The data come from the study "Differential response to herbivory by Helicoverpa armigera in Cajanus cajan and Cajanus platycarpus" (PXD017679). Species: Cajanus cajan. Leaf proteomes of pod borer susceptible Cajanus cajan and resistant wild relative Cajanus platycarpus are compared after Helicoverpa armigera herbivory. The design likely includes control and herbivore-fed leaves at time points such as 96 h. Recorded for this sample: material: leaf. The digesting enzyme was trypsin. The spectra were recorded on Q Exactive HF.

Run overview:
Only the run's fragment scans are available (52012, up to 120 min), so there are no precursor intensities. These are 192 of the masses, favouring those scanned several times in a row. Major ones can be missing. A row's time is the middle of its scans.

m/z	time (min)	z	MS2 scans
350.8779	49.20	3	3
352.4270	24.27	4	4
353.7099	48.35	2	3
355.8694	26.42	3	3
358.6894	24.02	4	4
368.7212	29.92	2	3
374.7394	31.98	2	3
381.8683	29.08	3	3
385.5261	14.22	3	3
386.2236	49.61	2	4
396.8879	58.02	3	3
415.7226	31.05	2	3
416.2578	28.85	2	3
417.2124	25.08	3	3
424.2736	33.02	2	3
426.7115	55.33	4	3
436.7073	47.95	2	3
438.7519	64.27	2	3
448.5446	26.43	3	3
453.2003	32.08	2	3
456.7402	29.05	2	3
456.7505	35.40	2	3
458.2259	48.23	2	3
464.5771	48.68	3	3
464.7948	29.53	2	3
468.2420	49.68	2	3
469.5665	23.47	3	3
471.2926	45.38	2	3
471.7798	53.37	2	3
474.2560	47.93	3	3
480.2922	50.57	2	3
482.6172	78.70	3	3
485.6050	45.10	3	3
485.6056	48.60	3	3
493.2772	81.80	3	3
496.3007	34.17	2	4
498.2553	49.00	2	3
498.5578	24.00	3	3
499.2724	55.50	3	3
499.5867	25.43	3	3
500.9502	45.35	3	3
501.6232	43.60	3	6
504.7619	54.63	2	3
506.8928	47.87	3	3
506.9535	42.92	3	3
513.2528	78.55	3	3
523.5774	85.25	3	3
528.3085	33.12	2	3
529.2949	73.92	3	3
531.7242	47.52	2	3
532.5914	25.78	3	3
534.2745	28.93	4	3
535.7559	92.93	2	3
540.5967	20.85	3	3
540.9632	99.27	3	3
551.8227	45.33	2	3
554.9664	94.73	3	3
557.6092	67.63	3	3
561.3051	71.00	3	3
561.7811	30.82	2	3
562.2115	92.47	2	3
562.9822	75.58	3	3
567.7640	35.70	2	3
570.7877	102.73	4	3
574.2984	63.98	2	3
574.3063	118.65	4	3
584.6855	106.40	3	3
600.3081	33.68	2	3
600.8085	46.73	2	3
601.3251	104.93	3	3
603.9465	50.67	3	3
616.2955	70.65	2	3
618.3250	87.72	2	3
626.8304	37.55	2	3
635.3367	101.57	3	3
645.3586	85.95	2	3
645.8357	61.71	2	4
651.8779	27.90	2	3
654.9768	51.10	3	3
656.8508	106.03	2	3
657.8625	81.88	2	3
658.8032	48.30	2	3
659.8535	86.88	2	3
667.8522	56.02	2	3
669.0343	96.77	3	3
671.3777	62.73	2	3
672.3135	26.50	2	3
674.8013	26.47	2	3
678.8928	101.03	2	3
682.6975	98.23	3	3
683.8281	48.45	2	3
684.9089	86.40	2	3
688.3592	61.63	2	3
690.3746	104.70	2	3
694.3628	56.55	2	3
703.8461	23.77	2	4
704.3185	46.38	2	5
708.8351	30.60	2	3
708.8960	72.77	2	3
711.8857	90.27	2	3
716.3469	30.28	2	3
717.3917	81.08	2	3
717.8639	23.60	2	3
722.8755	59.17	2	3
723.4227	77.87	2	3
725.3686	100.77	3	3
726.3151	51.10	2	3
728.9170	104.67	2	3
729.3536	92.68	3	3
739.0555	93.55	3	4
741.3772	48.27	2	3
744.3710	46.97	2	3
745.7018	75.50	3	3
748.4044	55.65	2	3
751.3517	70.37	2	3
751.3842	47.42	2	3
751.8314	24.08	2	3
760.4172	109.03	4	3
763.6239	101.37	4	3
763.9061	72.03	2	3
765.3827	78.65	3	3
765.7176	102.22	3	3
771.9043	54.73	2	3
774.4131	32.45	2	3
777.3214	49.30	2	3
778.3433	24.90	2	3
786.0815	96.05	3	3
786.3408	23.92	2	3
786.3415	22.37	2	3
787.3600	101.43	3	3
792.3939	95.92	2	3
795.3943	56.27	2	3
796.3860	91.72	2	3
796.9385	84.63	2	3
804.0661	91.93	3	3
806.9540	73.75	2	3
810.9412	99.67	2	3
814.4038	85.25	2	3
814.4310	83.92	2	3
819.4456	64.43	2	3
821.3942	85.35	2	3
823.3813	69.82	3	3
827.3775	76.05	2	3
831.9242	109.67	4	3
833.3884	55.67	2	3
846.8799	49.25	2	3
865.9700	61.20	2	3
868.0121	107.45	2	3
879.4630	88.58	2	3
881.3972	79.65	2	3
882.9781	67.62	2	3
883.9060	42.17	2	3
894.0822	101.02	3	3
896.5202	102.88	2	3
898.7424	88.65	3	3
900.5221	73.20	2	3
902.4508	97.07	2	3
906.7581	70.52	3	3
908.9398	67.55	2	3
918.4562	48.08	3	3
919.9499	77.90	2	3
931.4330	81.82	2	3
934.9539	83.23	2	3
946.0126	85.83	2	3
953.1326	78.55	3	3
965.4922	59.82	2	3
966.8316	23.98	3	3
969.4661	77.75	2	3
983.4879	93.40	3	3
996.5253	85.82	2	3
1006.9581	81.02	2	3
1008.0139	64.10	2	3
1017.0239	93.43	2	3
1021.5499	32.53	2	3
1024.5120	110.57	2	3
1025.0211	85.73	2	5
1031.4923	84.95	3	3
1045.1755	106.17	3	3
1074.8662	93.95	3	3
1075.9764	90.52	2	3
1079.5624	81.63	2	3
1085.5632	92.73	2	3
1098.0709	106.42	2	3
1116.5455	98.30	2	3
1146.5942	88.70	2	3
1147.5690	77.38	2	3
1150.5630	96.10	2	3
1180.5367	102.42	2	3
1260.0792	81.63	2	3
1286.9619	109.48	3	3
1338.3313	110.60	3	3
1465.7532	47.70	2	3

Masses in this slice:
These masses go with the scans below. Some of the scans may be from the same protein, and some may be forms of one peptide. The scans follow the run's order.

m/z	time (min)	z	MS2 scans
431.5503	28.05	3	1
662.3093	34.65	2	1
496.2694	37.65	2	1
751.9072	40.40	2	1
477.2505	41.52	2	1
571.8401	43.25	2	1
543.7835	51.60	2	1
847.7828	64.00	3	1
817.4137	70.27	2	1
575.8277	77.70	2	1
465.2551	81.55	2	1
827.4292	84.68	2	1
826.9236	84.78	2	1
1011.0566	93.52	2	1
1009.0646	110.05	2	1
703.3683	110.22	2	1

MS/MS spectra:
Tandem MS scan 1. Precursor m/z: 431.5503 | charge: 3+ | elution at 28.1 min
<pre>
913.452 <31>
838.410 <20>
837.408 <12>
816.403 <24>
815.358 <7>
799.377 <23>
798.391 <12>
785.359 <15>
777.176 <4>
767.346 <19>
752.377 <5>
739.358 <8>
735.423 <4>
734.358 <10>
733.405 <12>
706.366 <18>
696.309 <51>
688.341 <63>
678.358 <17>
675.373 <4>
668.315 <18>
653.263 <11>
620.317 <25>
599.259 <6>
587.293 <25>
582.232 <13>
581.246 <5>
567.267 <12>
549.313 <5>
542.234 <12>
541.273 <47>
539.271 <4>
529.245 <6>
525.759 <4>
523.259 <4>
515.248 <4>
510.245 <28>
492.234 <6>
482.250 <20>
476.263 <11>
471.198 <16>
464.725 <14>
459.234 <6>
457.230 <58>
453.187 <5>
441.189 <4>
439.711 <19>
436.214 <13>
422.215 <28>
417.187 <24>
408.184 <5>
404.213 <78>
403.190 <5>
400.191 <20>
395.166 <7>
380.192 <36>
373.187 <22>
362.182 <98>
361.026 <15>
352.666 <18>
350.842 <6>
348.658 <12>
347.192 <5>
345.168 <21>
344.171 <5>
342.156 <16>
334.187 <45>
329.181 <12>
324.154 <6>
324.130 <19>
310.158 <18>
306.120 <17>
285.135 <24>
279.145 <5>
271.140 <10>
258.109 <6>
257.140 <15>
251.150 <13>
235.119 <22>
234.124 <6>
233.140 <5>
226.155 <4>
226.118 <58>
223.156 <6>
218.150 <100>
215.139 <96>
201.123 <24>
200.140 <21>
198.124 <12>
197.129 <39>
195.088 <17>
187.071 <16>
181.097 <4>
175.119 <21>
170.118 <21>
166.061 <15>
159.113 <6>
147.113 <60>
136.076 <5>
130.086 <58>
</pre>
Peak assignments: y1 = 147.113, y2 = 218.150, y3 = 347.192, y4 = 404.213, y5 = 541.273, y5++ = 271.140, y6 = 688.341, y7 = 816.403, y8 = 913.452, y8++ = 457.230, y9++ = 525.759, y9+++ = 350.842, b3 = 380.192, b6 = 752.377, y1-NH3 = 130.086, y2-H2O = 200.140, y2-NH3 = 201.123, y3-H2O = 329.181, y5-H2O = 523.259, y7-H2O = 798.391, y7-NH3 = 799.377, y7-NH3++ = 400.191, b3-H2O = 362.182, b4-H2O = 459.234, b5-H2O = 587.293, b6-H2O = 734.358, b7-H2O++ = 436.214, b8-H2O++ = 464.725, b9-H2O++ = 529.245, a2 = 215.139, internal GE = 187.071, internal HG = 195.088, internal PQ-CO = 198.124, internal IH-CO = 223.156, internal PQ = 226.118, internal HP = 235.119, internal IH = 251.150, internal FH-CO = 257.140, internal GEA = 258.109, internal FH = 285.135, internal HGE-H2O = 306.120, internal HGE = 324.130, internal FHG = 342.156, internal PQF = 373.187, internal HGEA = 395.166, internal FHGE = 471.198, internal IHPQ = 476.263, internal HPQF = 510.245, internal PQFHG = 567.267, internal PQFHGE = 696.309
Candidates: {"EIHPQFHGEAK": "very high, 99%"}

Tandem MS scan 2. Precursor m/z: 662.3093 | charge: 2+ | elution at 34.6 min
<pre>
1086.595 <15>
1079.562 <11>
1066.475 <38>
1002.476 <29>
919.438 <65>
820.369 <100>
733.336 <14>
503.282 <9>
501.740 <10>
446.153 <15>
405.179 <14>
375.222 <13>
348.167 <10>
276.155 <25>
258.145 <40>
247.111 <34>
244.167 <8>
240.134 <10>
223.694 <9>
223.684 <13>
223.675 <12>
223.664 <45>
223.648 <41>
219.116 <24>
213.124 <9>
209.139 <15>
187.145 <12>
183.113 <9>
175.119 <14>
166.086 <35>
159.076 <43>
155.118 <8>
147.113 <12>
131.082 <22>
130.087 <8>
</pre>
Peak assignments: y1 = 147.113, y2 = 276.155, y3 = 375.222, y4 = 503.282, y6 = 733.336, y7 = 820.369, y8 = 919.438, y9 = 1066.475, b2 = 159.076, b3 = 258.145, b4 = 405.179, y1-NH3 = 130.087, y9-CH4SO = 1002.476, b3-H2O = 240.134, a2 = 131.082, internal VM(+15.99)-CO = 219.116, internal VM(+15.99) = 247.111, internal SDDQ = 446.153
Candidates: {"SAVM(+15.99)VSDDQVEK": "very high, 99%"}

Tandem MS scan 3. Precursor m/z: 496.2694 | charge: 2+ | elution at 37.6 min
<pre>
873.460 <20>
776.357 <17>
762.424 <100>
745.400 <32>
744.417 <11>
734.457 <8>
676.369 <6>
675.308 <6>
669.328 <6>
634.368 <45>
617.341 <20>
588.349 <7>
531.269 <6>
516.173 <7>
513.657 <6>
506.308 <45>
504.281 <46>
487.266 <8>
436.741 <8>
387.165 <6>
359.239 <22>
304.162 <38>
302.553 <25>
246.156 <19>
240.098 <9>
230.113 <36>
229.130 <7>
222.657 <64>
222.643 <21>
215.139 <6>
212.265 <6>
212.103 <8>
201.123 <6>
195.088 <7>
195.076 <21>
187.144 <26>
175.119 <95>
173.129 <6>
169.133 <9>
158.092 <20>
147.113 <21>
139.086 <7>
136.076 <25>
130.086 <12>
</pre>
Peak assignments: y1 = 175.119, y2 = 246.156, y3 = 359.239, y4 = 506.308, y5 = 634.368, y6 = 762.424, b2 = 230.113, y1-NH3 = 158.092, y2-NH3 = 229.130, y5-NH3 = 617.341, y6-NH3 = 745.400, y7-NH3 = 873.460, b2-H2O = 212.103, p-H2O++ = 487.266
Candidates: {"TQQQFLAR": "very high, 99%"}

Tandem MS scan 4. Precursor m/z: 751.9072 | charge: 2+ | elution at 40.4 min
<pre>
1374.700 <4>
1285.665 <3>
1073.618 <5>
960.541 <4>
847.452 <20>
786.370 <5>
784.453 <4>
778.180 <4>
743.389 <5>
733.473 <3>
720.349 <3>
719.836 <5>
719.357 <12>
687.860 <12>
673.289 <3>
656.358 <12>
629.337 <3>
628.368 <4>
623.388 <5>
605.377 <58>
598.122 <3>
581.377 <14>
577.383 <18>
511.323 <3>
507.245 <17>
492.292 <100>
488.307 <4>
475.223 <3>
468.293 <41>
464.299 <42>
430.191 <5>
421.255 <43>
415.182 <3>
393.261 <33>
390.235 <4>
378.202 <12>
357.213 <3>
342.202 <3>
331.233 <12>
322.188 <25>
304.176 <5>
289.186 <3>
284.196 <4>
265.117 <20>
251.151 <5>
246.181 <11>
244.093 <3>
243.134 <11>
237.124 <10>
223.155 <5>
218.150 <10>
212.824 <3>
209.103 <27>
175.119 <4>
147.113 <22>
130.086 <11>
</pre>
Peak assignments: y1 = 147.113, y2 = 218.150, y3 = 289.186, y4 = 390.235, y7 = 719.357, y8 = 847.452, y9 = 960.541, y10 = 1073.618, y13 = 1374.700, y13++ = 687.860, b4 = 430.191, b6 = 656.358, b7 = 784.453, b12 = 1285.665, y1-NH3 = 130.086, a6 = 628.368, p-NH3++ = 743.389
Candidates: {"KGEDLLKAEETAAK": "very high, 99%"}

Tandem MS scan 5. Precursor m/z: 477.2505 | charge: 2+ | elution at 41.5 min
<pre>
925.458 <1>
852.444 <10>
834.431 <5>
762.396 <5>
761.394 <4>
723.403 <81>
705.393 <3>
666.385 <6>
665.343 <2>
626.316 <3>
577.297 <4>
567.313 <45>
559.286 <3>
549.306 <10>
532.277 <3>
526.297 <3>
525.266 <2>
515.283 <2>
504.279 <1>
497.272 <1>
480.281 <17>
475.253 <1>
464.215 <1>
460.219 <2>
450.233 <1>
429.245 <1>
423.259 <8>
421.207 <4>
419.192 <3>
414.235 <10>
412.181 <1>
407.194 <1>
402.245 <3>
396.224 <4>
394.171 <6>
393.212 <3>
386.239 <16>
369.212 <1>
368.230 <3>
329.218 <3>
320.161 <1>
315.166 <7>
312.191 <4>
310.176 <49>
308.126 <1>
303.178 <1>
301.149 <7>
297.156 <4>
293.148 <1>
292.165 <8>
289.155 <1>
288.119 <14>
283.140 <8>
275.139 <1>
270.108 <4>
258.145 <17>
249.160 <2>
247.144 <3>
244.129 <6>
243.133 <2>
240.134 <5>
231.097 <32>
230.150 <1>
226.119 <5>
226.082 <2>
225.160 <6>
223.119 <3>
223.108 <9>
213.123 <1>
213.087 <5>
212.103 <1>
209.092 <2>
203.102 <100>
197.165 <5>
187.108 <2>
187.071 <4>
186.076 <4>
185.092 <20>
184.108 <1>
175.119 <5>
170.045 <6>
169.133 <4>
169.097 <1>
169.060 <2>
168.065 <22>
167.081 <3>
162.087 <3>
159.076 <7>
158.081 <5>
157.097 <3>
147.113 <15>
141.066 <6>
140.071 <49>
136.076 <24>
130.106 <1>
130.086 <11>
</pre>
Peak assignments: y1 = 147.113, y2 = 310.176, y3 = 423.259, y4 = 480.281, y5 = 567.313, y6 = 666.385, y7 = 723.403, y8 = 852.444, b2 = 231.097, b3 = 288.119, y1-NH3 = 130.086, y2-H2O = 292.165, y2-NH3 = 293.148, y5-H2O = 549.306, y7-H2O = 705.393, y8-H2O = 834.431, b2-H2O = 213.087, b3-H2O = 270.108, b7-H2O = 626.316, a2 = 203.102, internal GV = 157.097, internal EG-CO = 159.076, internal EG-H2O = 169.060, internal VS-H2O = 169.097, internal EG = 187.071, internal VS = 187.108, internal GVS-H2O = 226.119, internal SGL-H2O = 240.134, internal GVS = 244.129, internal SGL = 258.145, internal GVSG = 301.149, internal SGLY = 421.207, imm(Y) = 136.076
Candidates: {"TEGVSGLYK": "very high, 99%"}

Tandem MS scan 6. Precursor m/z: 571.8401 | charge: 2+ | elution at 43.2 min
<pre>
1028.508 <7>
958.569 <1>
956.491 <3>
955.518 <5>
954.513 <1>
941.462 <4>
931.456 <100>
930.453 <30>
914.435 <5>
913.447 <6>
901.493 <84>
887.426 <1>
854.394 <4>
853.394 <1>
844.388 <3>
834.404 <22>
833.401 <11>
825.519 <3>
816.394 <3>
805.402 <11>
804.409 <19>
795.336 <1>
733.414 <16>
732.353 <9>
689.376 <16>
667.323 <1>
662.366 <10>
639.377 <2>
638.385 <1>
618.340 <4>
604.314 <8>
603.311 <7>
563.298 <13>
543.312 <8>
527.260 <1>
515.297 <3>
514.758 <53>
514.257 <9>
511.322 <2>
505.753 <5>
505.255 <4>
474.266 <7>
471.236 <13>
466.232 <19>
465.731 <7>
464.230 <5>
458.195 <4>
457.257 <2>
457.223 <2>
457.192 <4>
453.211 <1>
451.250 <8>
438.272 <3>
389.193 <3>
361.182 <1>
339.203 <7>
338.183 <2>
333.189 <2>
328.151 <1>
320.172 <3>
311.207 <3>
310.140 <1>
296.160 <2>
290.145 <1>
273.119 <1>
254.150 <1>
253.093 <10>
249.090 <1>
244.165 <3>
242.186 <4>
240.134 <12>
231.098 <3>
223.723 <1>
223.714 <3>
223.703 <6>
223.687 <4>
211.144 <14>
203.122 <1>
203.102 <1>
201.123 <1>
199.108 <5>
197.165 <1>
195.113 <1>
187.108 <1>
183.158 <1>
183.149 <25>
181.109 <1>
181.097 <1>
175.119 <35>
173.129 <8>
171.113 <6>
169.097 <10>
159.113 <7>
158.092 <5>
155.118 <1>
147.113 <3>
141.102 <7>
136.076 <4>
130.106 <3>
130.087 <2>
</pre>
Peak assignments: y1 = 175.119, y3 = 333.189, y4 = 464.230, y5 = 563.298, y6 = 662.366, y9 = 901.493, y9++ = 451.250, y10++ = 515.297, b2 = 242.186, y1-NH3 = 158.092, internal PAA = 240.134, internal PAAV = 339.203, internal PAAVV = 438.272
Candidates: {"IKPAAVVMGTR": "very high, 99%"}
Probable co-eluting peptide: IPPTEEIADR (2+, m/z 570.80): b2 = 211.144, y2 = 290.145, y3 = 361.182, y4 = 474.266, y5 = 603.311, y6 = 732.353, y7 = 833.401, y8 = 930.453

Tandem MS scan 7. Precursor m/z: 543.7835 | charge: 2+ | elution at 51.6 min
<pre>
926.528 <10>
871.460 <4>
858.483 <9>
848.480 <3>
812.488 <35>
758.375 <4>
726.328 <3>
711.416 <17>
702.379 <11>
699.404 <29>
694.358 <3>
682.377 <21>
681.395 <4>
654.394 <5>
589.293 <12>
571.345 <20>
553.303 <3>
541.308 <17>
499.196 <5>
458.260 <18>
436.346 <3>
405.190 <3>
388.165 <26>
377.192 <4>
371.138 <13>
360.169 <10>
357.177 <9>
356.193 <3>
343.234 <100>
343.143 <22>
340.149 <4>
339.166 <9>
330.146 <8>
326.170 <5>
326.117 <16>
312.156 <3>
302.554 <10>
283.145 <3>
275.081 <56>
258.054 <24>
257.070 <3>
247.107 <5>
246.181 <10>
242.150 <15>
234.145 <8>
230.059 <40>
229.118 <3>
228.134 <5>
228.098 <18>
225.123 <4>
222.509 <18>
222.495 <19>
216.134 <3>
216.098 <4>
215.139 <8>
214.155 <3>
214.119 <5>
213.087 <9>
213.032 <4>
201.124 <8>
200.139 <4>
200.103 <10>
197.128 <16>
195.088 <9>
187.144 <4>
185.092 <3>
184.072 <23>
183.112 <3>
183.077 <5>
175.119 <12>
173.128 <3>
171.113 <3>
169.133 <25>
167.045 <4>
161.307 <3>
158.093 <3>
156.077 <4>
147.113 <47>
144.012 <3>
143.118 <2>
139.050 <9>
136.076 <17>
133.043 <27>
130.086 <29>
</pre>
Peak assignments: y1 = 147.113, y2 = 246.181, y3 = 343.234, y4 = 458.260, y5 = 571.345, y6 = 699.404, y7 = 812.488, y8 = 926.528, b2 = 275.081, b3 = 388.165, y1-NH3 = 130.086, y6-H2O = 681.395, y6-NH3 = 682.377, b2-H2O = 257.070, b2-NH3 = 258.054, b3-NH3 = 371.138, b4-NH3 = 499.196, b6-H2O = 726.328, a1 = 133.043, a3 = 360.169, internal PV-CO = 169.133, internal DP-CO = 185.092, internal PV = 197.128, internal NI-CO = 200.139, internal ID-CO = 201.124, internal DP = 213.087, internal IQ-CO = 214.155, internal NI = 228.134, internal ID = 229.118, internal IQ = 242.150, internal DPV = 312.156, internal IDP = 326.170, internal NIQ = 356.193, internal QID = 357.177
Candidates: {"C(+57.02)NIQIDPVK": "very high, 99%"}

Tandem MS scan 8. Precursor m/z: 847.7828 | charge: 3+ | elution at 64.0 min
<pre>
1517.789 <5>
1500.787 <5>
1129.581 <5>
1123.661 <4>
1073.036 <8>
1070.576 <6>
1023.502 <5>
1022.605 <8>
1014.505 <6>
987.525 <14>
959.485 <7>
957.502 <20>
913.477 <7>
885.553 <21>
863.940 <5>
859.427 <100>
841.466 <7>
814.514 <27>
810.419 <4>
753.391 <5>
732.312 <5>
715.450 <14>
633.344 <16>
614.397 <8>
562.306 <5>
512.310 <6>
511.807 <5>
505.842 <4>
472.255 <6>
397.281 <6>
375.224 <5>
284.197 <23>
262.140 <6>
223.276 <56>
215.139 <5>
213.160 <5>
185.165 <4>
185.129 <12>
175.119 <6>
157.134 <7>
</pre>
Peak assignments: y1 = 175.119, y8 = 859.427, y9 = 987.525, y18++ = 1023.502, y19++ = 1073.036, y20++ = 1129.581, y20+++ = 753.391, b2 = 185.129, b3 = 284.197, b4 = 397.281, y4-NH3 = 472.255, y18-H2O++ = 1014.505, a2 = 157.134, internal LV-CO = 185.165, internal LV = 213.160
Candidates: {"ALVLVEKTEEVDEVKPSEGSINR": "high, 90%"}

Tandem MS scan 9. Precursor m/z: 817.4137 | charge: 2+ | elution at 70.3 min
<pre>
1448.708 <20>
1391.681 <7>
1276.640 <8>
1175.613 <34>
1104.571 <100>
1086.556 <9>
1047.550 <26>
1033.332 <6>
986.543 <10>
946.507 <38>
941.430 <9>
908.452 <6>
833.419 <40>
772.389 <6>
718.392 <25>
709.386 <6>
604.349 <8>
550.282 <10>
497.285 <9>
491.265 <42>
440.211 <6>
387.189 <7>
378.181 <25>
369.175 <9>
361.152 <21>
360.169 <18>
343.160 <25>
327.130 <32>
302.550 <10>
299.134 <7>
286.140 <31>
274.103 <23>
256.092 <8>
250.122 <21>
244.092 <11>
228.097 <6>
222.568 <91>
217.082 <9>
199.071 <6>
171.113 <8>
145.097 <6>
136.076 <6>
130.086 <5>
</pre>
Peak assignments: no ion series assigned
Candidates: not identified

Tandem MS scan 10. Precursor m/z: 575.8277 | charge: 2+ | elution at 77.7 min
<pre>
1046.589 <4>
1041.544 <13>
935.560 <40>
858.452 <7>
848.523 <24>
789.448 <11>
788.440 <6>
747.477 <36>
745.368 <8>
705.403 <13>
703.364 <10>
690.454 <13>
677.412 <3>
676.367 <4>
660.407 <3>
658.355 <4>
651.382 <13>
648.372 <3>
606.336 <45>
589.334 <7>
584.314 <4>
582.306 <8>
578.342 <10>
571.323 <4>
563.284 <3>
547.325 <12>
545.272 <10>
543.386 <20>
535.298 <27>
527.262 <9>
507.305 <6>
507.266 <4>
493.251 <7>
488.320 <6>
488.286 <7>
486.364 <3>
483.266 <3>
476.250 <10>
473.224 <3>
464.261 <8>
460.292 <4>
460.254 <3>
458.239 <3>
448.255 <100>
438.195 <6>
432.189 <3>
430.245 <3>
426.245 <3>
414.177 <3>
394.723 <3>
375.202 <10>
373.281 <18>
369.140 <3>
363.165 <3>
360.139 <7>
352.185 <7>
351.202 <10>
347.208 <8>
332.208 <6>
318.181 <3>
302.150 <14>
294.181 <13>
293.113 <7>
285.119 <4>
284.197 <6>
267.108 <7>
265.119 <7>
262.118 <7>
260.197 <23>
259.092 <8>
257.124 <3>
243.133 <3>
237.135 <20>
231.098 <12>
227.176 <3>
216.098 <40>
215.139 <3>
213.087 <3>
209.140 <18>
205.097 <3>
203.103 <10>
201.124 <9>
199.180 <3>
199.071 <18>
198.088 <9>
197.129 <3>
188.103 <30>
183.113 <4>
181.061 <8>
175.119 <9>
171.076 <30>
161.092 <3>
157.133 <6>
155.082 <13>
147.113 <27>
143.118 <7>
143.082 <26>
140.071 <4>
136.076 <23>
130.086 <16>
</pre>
Peak assignments: y1 = 147.113, y2 = 260.197, y3 = 373.281, y4 = 486.364, y5 = 543.386, y6 = 690.454, y7 = 747.477, y8 = 848.523, y9 = 935.560, b2 = 216.098, y1-NH3 = 130.086, b2-H2O = 198.088, b2-NH3 = 199.071, b3-H2O = 285.119, a2 = 188.103, internal GFG = 262.118, internal GLI = 284.197, internal FGL = 318.181, internal TGFG = 363.165, internal GFGL = 375.202
Candidates: {"NTSTGFGLILK": "very high, 99%"}

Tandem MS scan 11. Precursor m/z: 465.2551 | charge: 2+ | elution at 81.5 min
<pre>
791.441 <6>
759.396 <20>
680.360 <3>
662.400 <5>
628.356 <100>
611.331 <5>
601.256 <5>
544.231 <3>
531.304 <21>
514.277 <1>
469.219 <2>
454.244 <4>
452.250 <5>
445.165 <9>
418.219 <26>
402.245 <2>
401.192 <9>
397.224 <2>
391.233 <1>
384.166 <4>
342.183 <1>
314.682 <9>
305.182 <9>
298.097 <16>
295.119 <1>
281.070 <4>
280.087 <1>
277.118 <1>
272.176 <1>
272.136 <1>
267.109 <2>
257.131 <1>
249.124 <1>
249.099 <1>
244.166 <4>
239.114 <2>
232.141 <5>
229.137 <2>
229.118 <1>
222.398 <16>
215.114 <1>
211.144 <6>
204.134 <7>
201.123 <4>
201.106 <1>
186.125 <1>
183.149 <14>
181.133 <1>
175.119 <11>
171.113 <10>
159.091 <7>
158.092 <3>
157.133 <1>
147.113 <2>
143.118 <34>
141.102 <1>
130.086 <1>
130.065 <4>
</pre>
Peak assignments: y1 = 175.119, y2 = 232.141, y3 = 418.219, y4 = 531.304, y5 = 628.356, y5++ = 314.682, y6 = 759.396, b2 = 171.113, y1-NH3 = 158.092, y2-NH3 = 215.114, y3-NH3 = 401.192, y4-NH3 = 514.277, y5-NH3 = 611.331, b6-H2O = 680.360, a2 = 143.118, internal PL-CO = 183.149, internal PL = 211.144, internal IMP = 342.183, internal PLW = 397.224, internal PLWG = 454.244, imm(W) = 159.091
Candidates: {"GIMPLWGR": "very high, 99%"}
Probable co-eluting peptide: C(+57.02)HFVGIDIFTGK (3+, m/z 465.24): y1 = 147.113, y2 = 204.134, b2 = 298.097, y3 = 305.182, b3 = 445.165, y4 = 452.250, b4 = 544.231, b5 = 601.256

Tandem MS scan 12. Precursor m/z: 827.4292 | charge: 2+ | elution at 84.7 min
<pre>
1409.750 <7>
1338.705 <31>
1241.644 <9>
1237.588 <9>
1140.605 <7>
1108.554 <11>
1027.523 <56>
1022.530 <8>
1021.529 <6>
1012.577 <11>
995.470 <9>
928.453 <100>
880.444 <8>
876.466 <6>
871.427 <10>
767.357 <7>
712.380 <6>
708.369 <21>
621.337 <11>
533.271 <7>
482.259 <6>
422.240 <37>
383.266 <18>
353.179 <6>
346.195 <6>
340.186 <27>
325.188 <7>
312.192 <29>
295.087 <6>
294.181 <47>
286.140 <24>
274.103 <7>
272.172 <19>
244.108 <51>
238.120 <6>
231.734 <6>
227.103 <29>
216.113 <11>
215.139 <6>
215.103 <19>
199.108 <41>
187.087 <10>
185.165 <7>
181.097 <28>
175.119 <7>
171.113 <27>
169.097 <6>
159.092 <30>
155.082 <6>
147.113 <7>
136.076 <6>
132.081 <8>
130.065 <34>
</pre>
Peak assignments: y1 = 147.113, y2 = 294.181, y4 = 422.240, y6 = 621.337, y7 = 708.369, y8 = 871.427, y9 = 928.453, y10 = 1027.523, y11 = 1140.605, y12 = 1241.644, y13 = 1338.705, y14 = 1409.750, b2 = 244.108, y5-NH3 = 533.271, a2 = 216.113, internal AP = 169.097, internal PT-CO = 171.113, internal PT-H2O = 181.097, internal PT = 199.108, internal TL = 215.139, internal PTL = 312.192, imm(Y) = 136.076, imm(W) = 159.092
Candidates: {"GWAPTLVGYSAQGAFK selected as M+1": "very high, 99%"}

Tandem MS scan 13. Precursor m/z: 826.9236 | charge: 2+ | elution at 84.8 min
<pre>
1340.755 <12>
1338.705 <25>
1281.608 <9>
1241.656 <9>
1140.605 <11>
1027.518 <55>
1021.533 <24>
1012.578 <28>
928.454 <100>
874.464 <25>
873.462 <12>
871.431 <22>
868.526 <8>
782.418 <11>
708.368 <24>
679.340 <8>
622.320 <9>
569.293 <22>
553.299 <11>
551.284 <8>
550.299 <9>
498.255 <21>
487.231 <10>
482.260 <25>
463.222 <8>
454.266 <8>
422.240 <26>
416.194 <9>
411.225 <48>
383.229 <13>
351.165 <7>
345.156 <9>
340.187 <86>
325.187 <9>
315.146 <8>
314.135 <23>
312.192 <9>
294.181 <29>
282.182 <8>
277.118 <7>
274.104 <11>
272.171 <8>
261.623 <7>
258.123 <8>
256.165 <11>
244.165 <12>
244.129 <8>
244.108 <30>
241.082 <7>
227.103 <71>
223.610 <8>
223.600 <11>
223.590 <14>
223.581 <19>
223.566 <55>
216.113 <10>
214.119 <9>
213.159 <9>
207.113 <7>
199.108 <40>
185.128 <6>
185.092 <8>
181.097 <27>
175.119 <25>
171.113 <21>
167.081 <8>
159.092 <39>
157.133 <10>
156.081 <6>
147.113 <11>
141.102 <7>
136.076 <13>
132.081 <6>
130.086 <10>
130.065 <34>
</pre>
Peak assignments: y1 = 147.113, y2 = 294.181, y4 = 422.240, y5 = 550.299, y7 = 708.368, y8 = 871.431, y9 = 928.454, y10 = 1027.518, y11 = 1140.605, y12 = 1241.656, y13 = 1338.705, b2 = 244.108, b3 = 315.146, b8 = 782.418, y1-NH3 = 130.086, a2 = 216.113, internal PTL = 312.192, internal APTL = 383.229, imm(Y) = 136.076, imm(W) = 159.092
Candidates: {"GWAPTLVGYSAQGAFK": "very high, 99%"}

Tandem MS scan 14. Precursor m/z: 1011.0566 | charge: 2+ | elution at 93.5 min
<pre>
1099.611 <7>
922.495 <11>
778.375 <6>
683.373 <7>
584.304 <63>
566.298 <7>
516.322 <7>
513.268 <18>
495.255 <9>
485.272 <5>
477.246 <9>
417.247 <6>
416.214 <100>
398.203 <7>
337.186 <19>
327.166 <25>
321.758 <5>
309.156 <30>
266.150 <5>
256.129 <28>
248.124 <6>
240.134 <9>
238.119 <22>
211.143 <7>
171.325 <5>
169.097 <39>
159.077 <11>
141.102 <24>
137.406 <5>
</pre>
Peak assignments: y3 = 248.124, y5 = 416.214, y7 = 584.304, y8 = 683.373, y11 = 922.495, b5 = 516.322, b12 = 1099.611, y5-H2O = 398.203, y7-H2O = 566.298, internal AP-CO = 141.102, internal TG = 159.077, internal AP = 169.097, internal LP = 211.143, internal PAS-H2O = 238.119, internal APA = 240.134, internal PAS = 256.129, internal PAP = 266.150, internal APAS = 327.166, internal PAPA = 337.186, internal FVGL = 417.247, internal PAPASA = 495.255, internal PTTGGV = 513.268
Candidates: {"VFVGLPTTGGVAPAAVPAPASAA": "high, 90%"}

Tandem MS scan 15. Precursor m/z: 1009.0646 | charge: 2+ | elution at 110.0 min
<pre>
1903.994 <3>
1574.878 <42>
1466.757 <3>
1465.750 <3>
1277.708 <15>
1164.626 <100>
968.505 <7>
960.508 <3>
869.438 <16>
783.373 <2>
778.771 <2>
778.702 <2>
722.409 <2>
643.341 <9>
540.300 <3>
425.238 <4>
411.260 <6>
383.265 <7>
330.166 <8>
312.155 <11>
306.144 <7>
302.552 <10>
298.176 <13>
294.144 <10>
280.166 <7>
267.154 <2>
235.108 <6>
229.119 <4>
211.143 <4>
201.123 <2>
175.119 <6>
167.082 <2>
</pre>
Peak assignments: y1 = 175.119, y5 = 643.341, y7 = 869.438, y8 = 968.505, y10 = 1164.626, y11 = 1277.708, y14 = 1574.878, b2 = 229.119, b3 = 330.166, b5 = 540.300, b3-H2O = 312.155, b4-H2O = 425.238, b7-H2O = 722.409, a2 = 201.123, internal LP = 211.143, internal LPS-H2O = 280.166, internal LPS = 298.176, internal VTLP = 411.260
Candidates: {"EVTLPSLIPVVPEPELER": "very high, 99%"}

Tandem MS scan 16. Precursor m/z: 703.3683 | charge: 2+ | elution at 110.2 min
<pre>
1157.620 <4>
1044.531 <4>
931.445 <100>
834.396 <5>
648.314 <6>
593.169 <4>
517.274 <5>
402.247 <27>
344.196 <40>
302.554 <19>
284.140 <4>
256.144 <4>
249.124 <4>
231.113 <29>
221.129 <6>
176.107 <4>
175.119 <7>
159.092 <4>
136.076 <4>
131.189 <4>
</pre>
Peak assignments: y1 = 175.119, y4 = 402.247, y5 = 517.274, y6 = 648.314, y7 = 834.396, y8 = 931.445, y9 = 1044.531, y10 = 1157.620, b2 = 249.124, b2-H2O = 231.113, b3-H2O = 344.196, a2 = 221.129, internal PW-CO = 256.144, internal PW = 284.140, imm(W) = 159.092
Candidates: {"FTLLPWMDGVAR": "very high, 99%"}

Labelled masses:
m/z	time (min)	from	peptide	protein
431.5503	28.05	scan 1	EIHPQFHGEAK	50S ribosomal protein L31 (A0A151S920)
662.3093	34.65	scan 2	SAVM(+15.99)VSDDQVEK	50S ribosomal protein L31 (A0A151S920)
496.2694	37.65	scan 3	TQQQFLAR	Uncharacterized protein (A0A151RWJ5)
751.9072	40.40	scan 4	KGEDLLKAEETAAK	Remorin (A0A151RHH6)
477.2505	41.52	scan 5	TEGVSGLYK	Phosphate carrier protein, mitochondrial (A0A151QXR7)
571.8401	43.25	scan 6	IKPAAVVMGTR	Uncharacterized protein slr1101 family (A0A151U7B7)
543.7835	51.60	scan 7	C(+57.02)NIQIDPVK	Phosphate carrier protein, mitochondrial (A0A151QXR7)
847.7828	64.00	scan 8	ALVLVEKTEEVDEVKPSEGSINR	Remorin (A0A151RHH6)
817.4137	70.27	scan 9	unlabelled	-
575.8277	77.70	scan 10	NTSTGFGLILK	Phosphate carrier protein, mitochondrial (A0A151QXR7)
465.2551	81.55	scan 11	GIMPLWGR	Phosphate carrier protein, mitochondrial (A0A151QXR7)
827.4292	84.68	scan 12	GWAPTLVGYSAQGAFK selected as M+1	Phosphate carrier protein, mitochondrial (A0A151QXR7)
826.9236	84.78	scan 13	GWAPTLVGYSAQGAFK	Phosphate carrier protein, mitochondrial (A0A151QXR7)
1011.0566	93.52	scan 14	VFVGLPTTGGVAPAAVPAPASAA	Phosphate carrier protein, mitochondrial (A0A151QXR7)
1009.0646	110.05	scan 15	EVTLPSLIPVVPEPELER	Uncharacterized protein slr1101 family (A0A151U7B7)
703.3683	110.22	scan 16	FTLLPWMDGVAR	Uncharacterized protein (A0A151RWJ5)

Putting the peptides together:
- Scans 1 and 2: 2 peptides of 50S ribosomal protein L31 (KK1_026838, A0A151S920). These scans cover residues 38-48 and 83-94 of its 131 residues.
- Scans 3 and 16: 2 peptides of Uncharacterized protein (KK1_031415, A0A151RWJ5). These scans cover residues 51-58 and 80-91 of its 445 residues.
- Scans 4 and 8: 2 peptides of Remorin (KK1_036661, A0A151RHH6). These scans cover residues 55-77 and 170-183 of its 198 residues.
- Scans 5, 7, 10, 11, 12, 13 and 14: 6 peptides of Phosphate carrier protein, mitochondrial (KK1_043946, A0A151QXR7). These scans cover residues 81-89, 92-102, 112-127, 200-216 and 329-351 of its 351 residues.
- Scans 6 and 15: 2 peptides of Uncharacterized protein slr1101 family (KK1_007894, A0A151U7B7). These scans cover residues 14-31 and 127-137 of its 186 residues.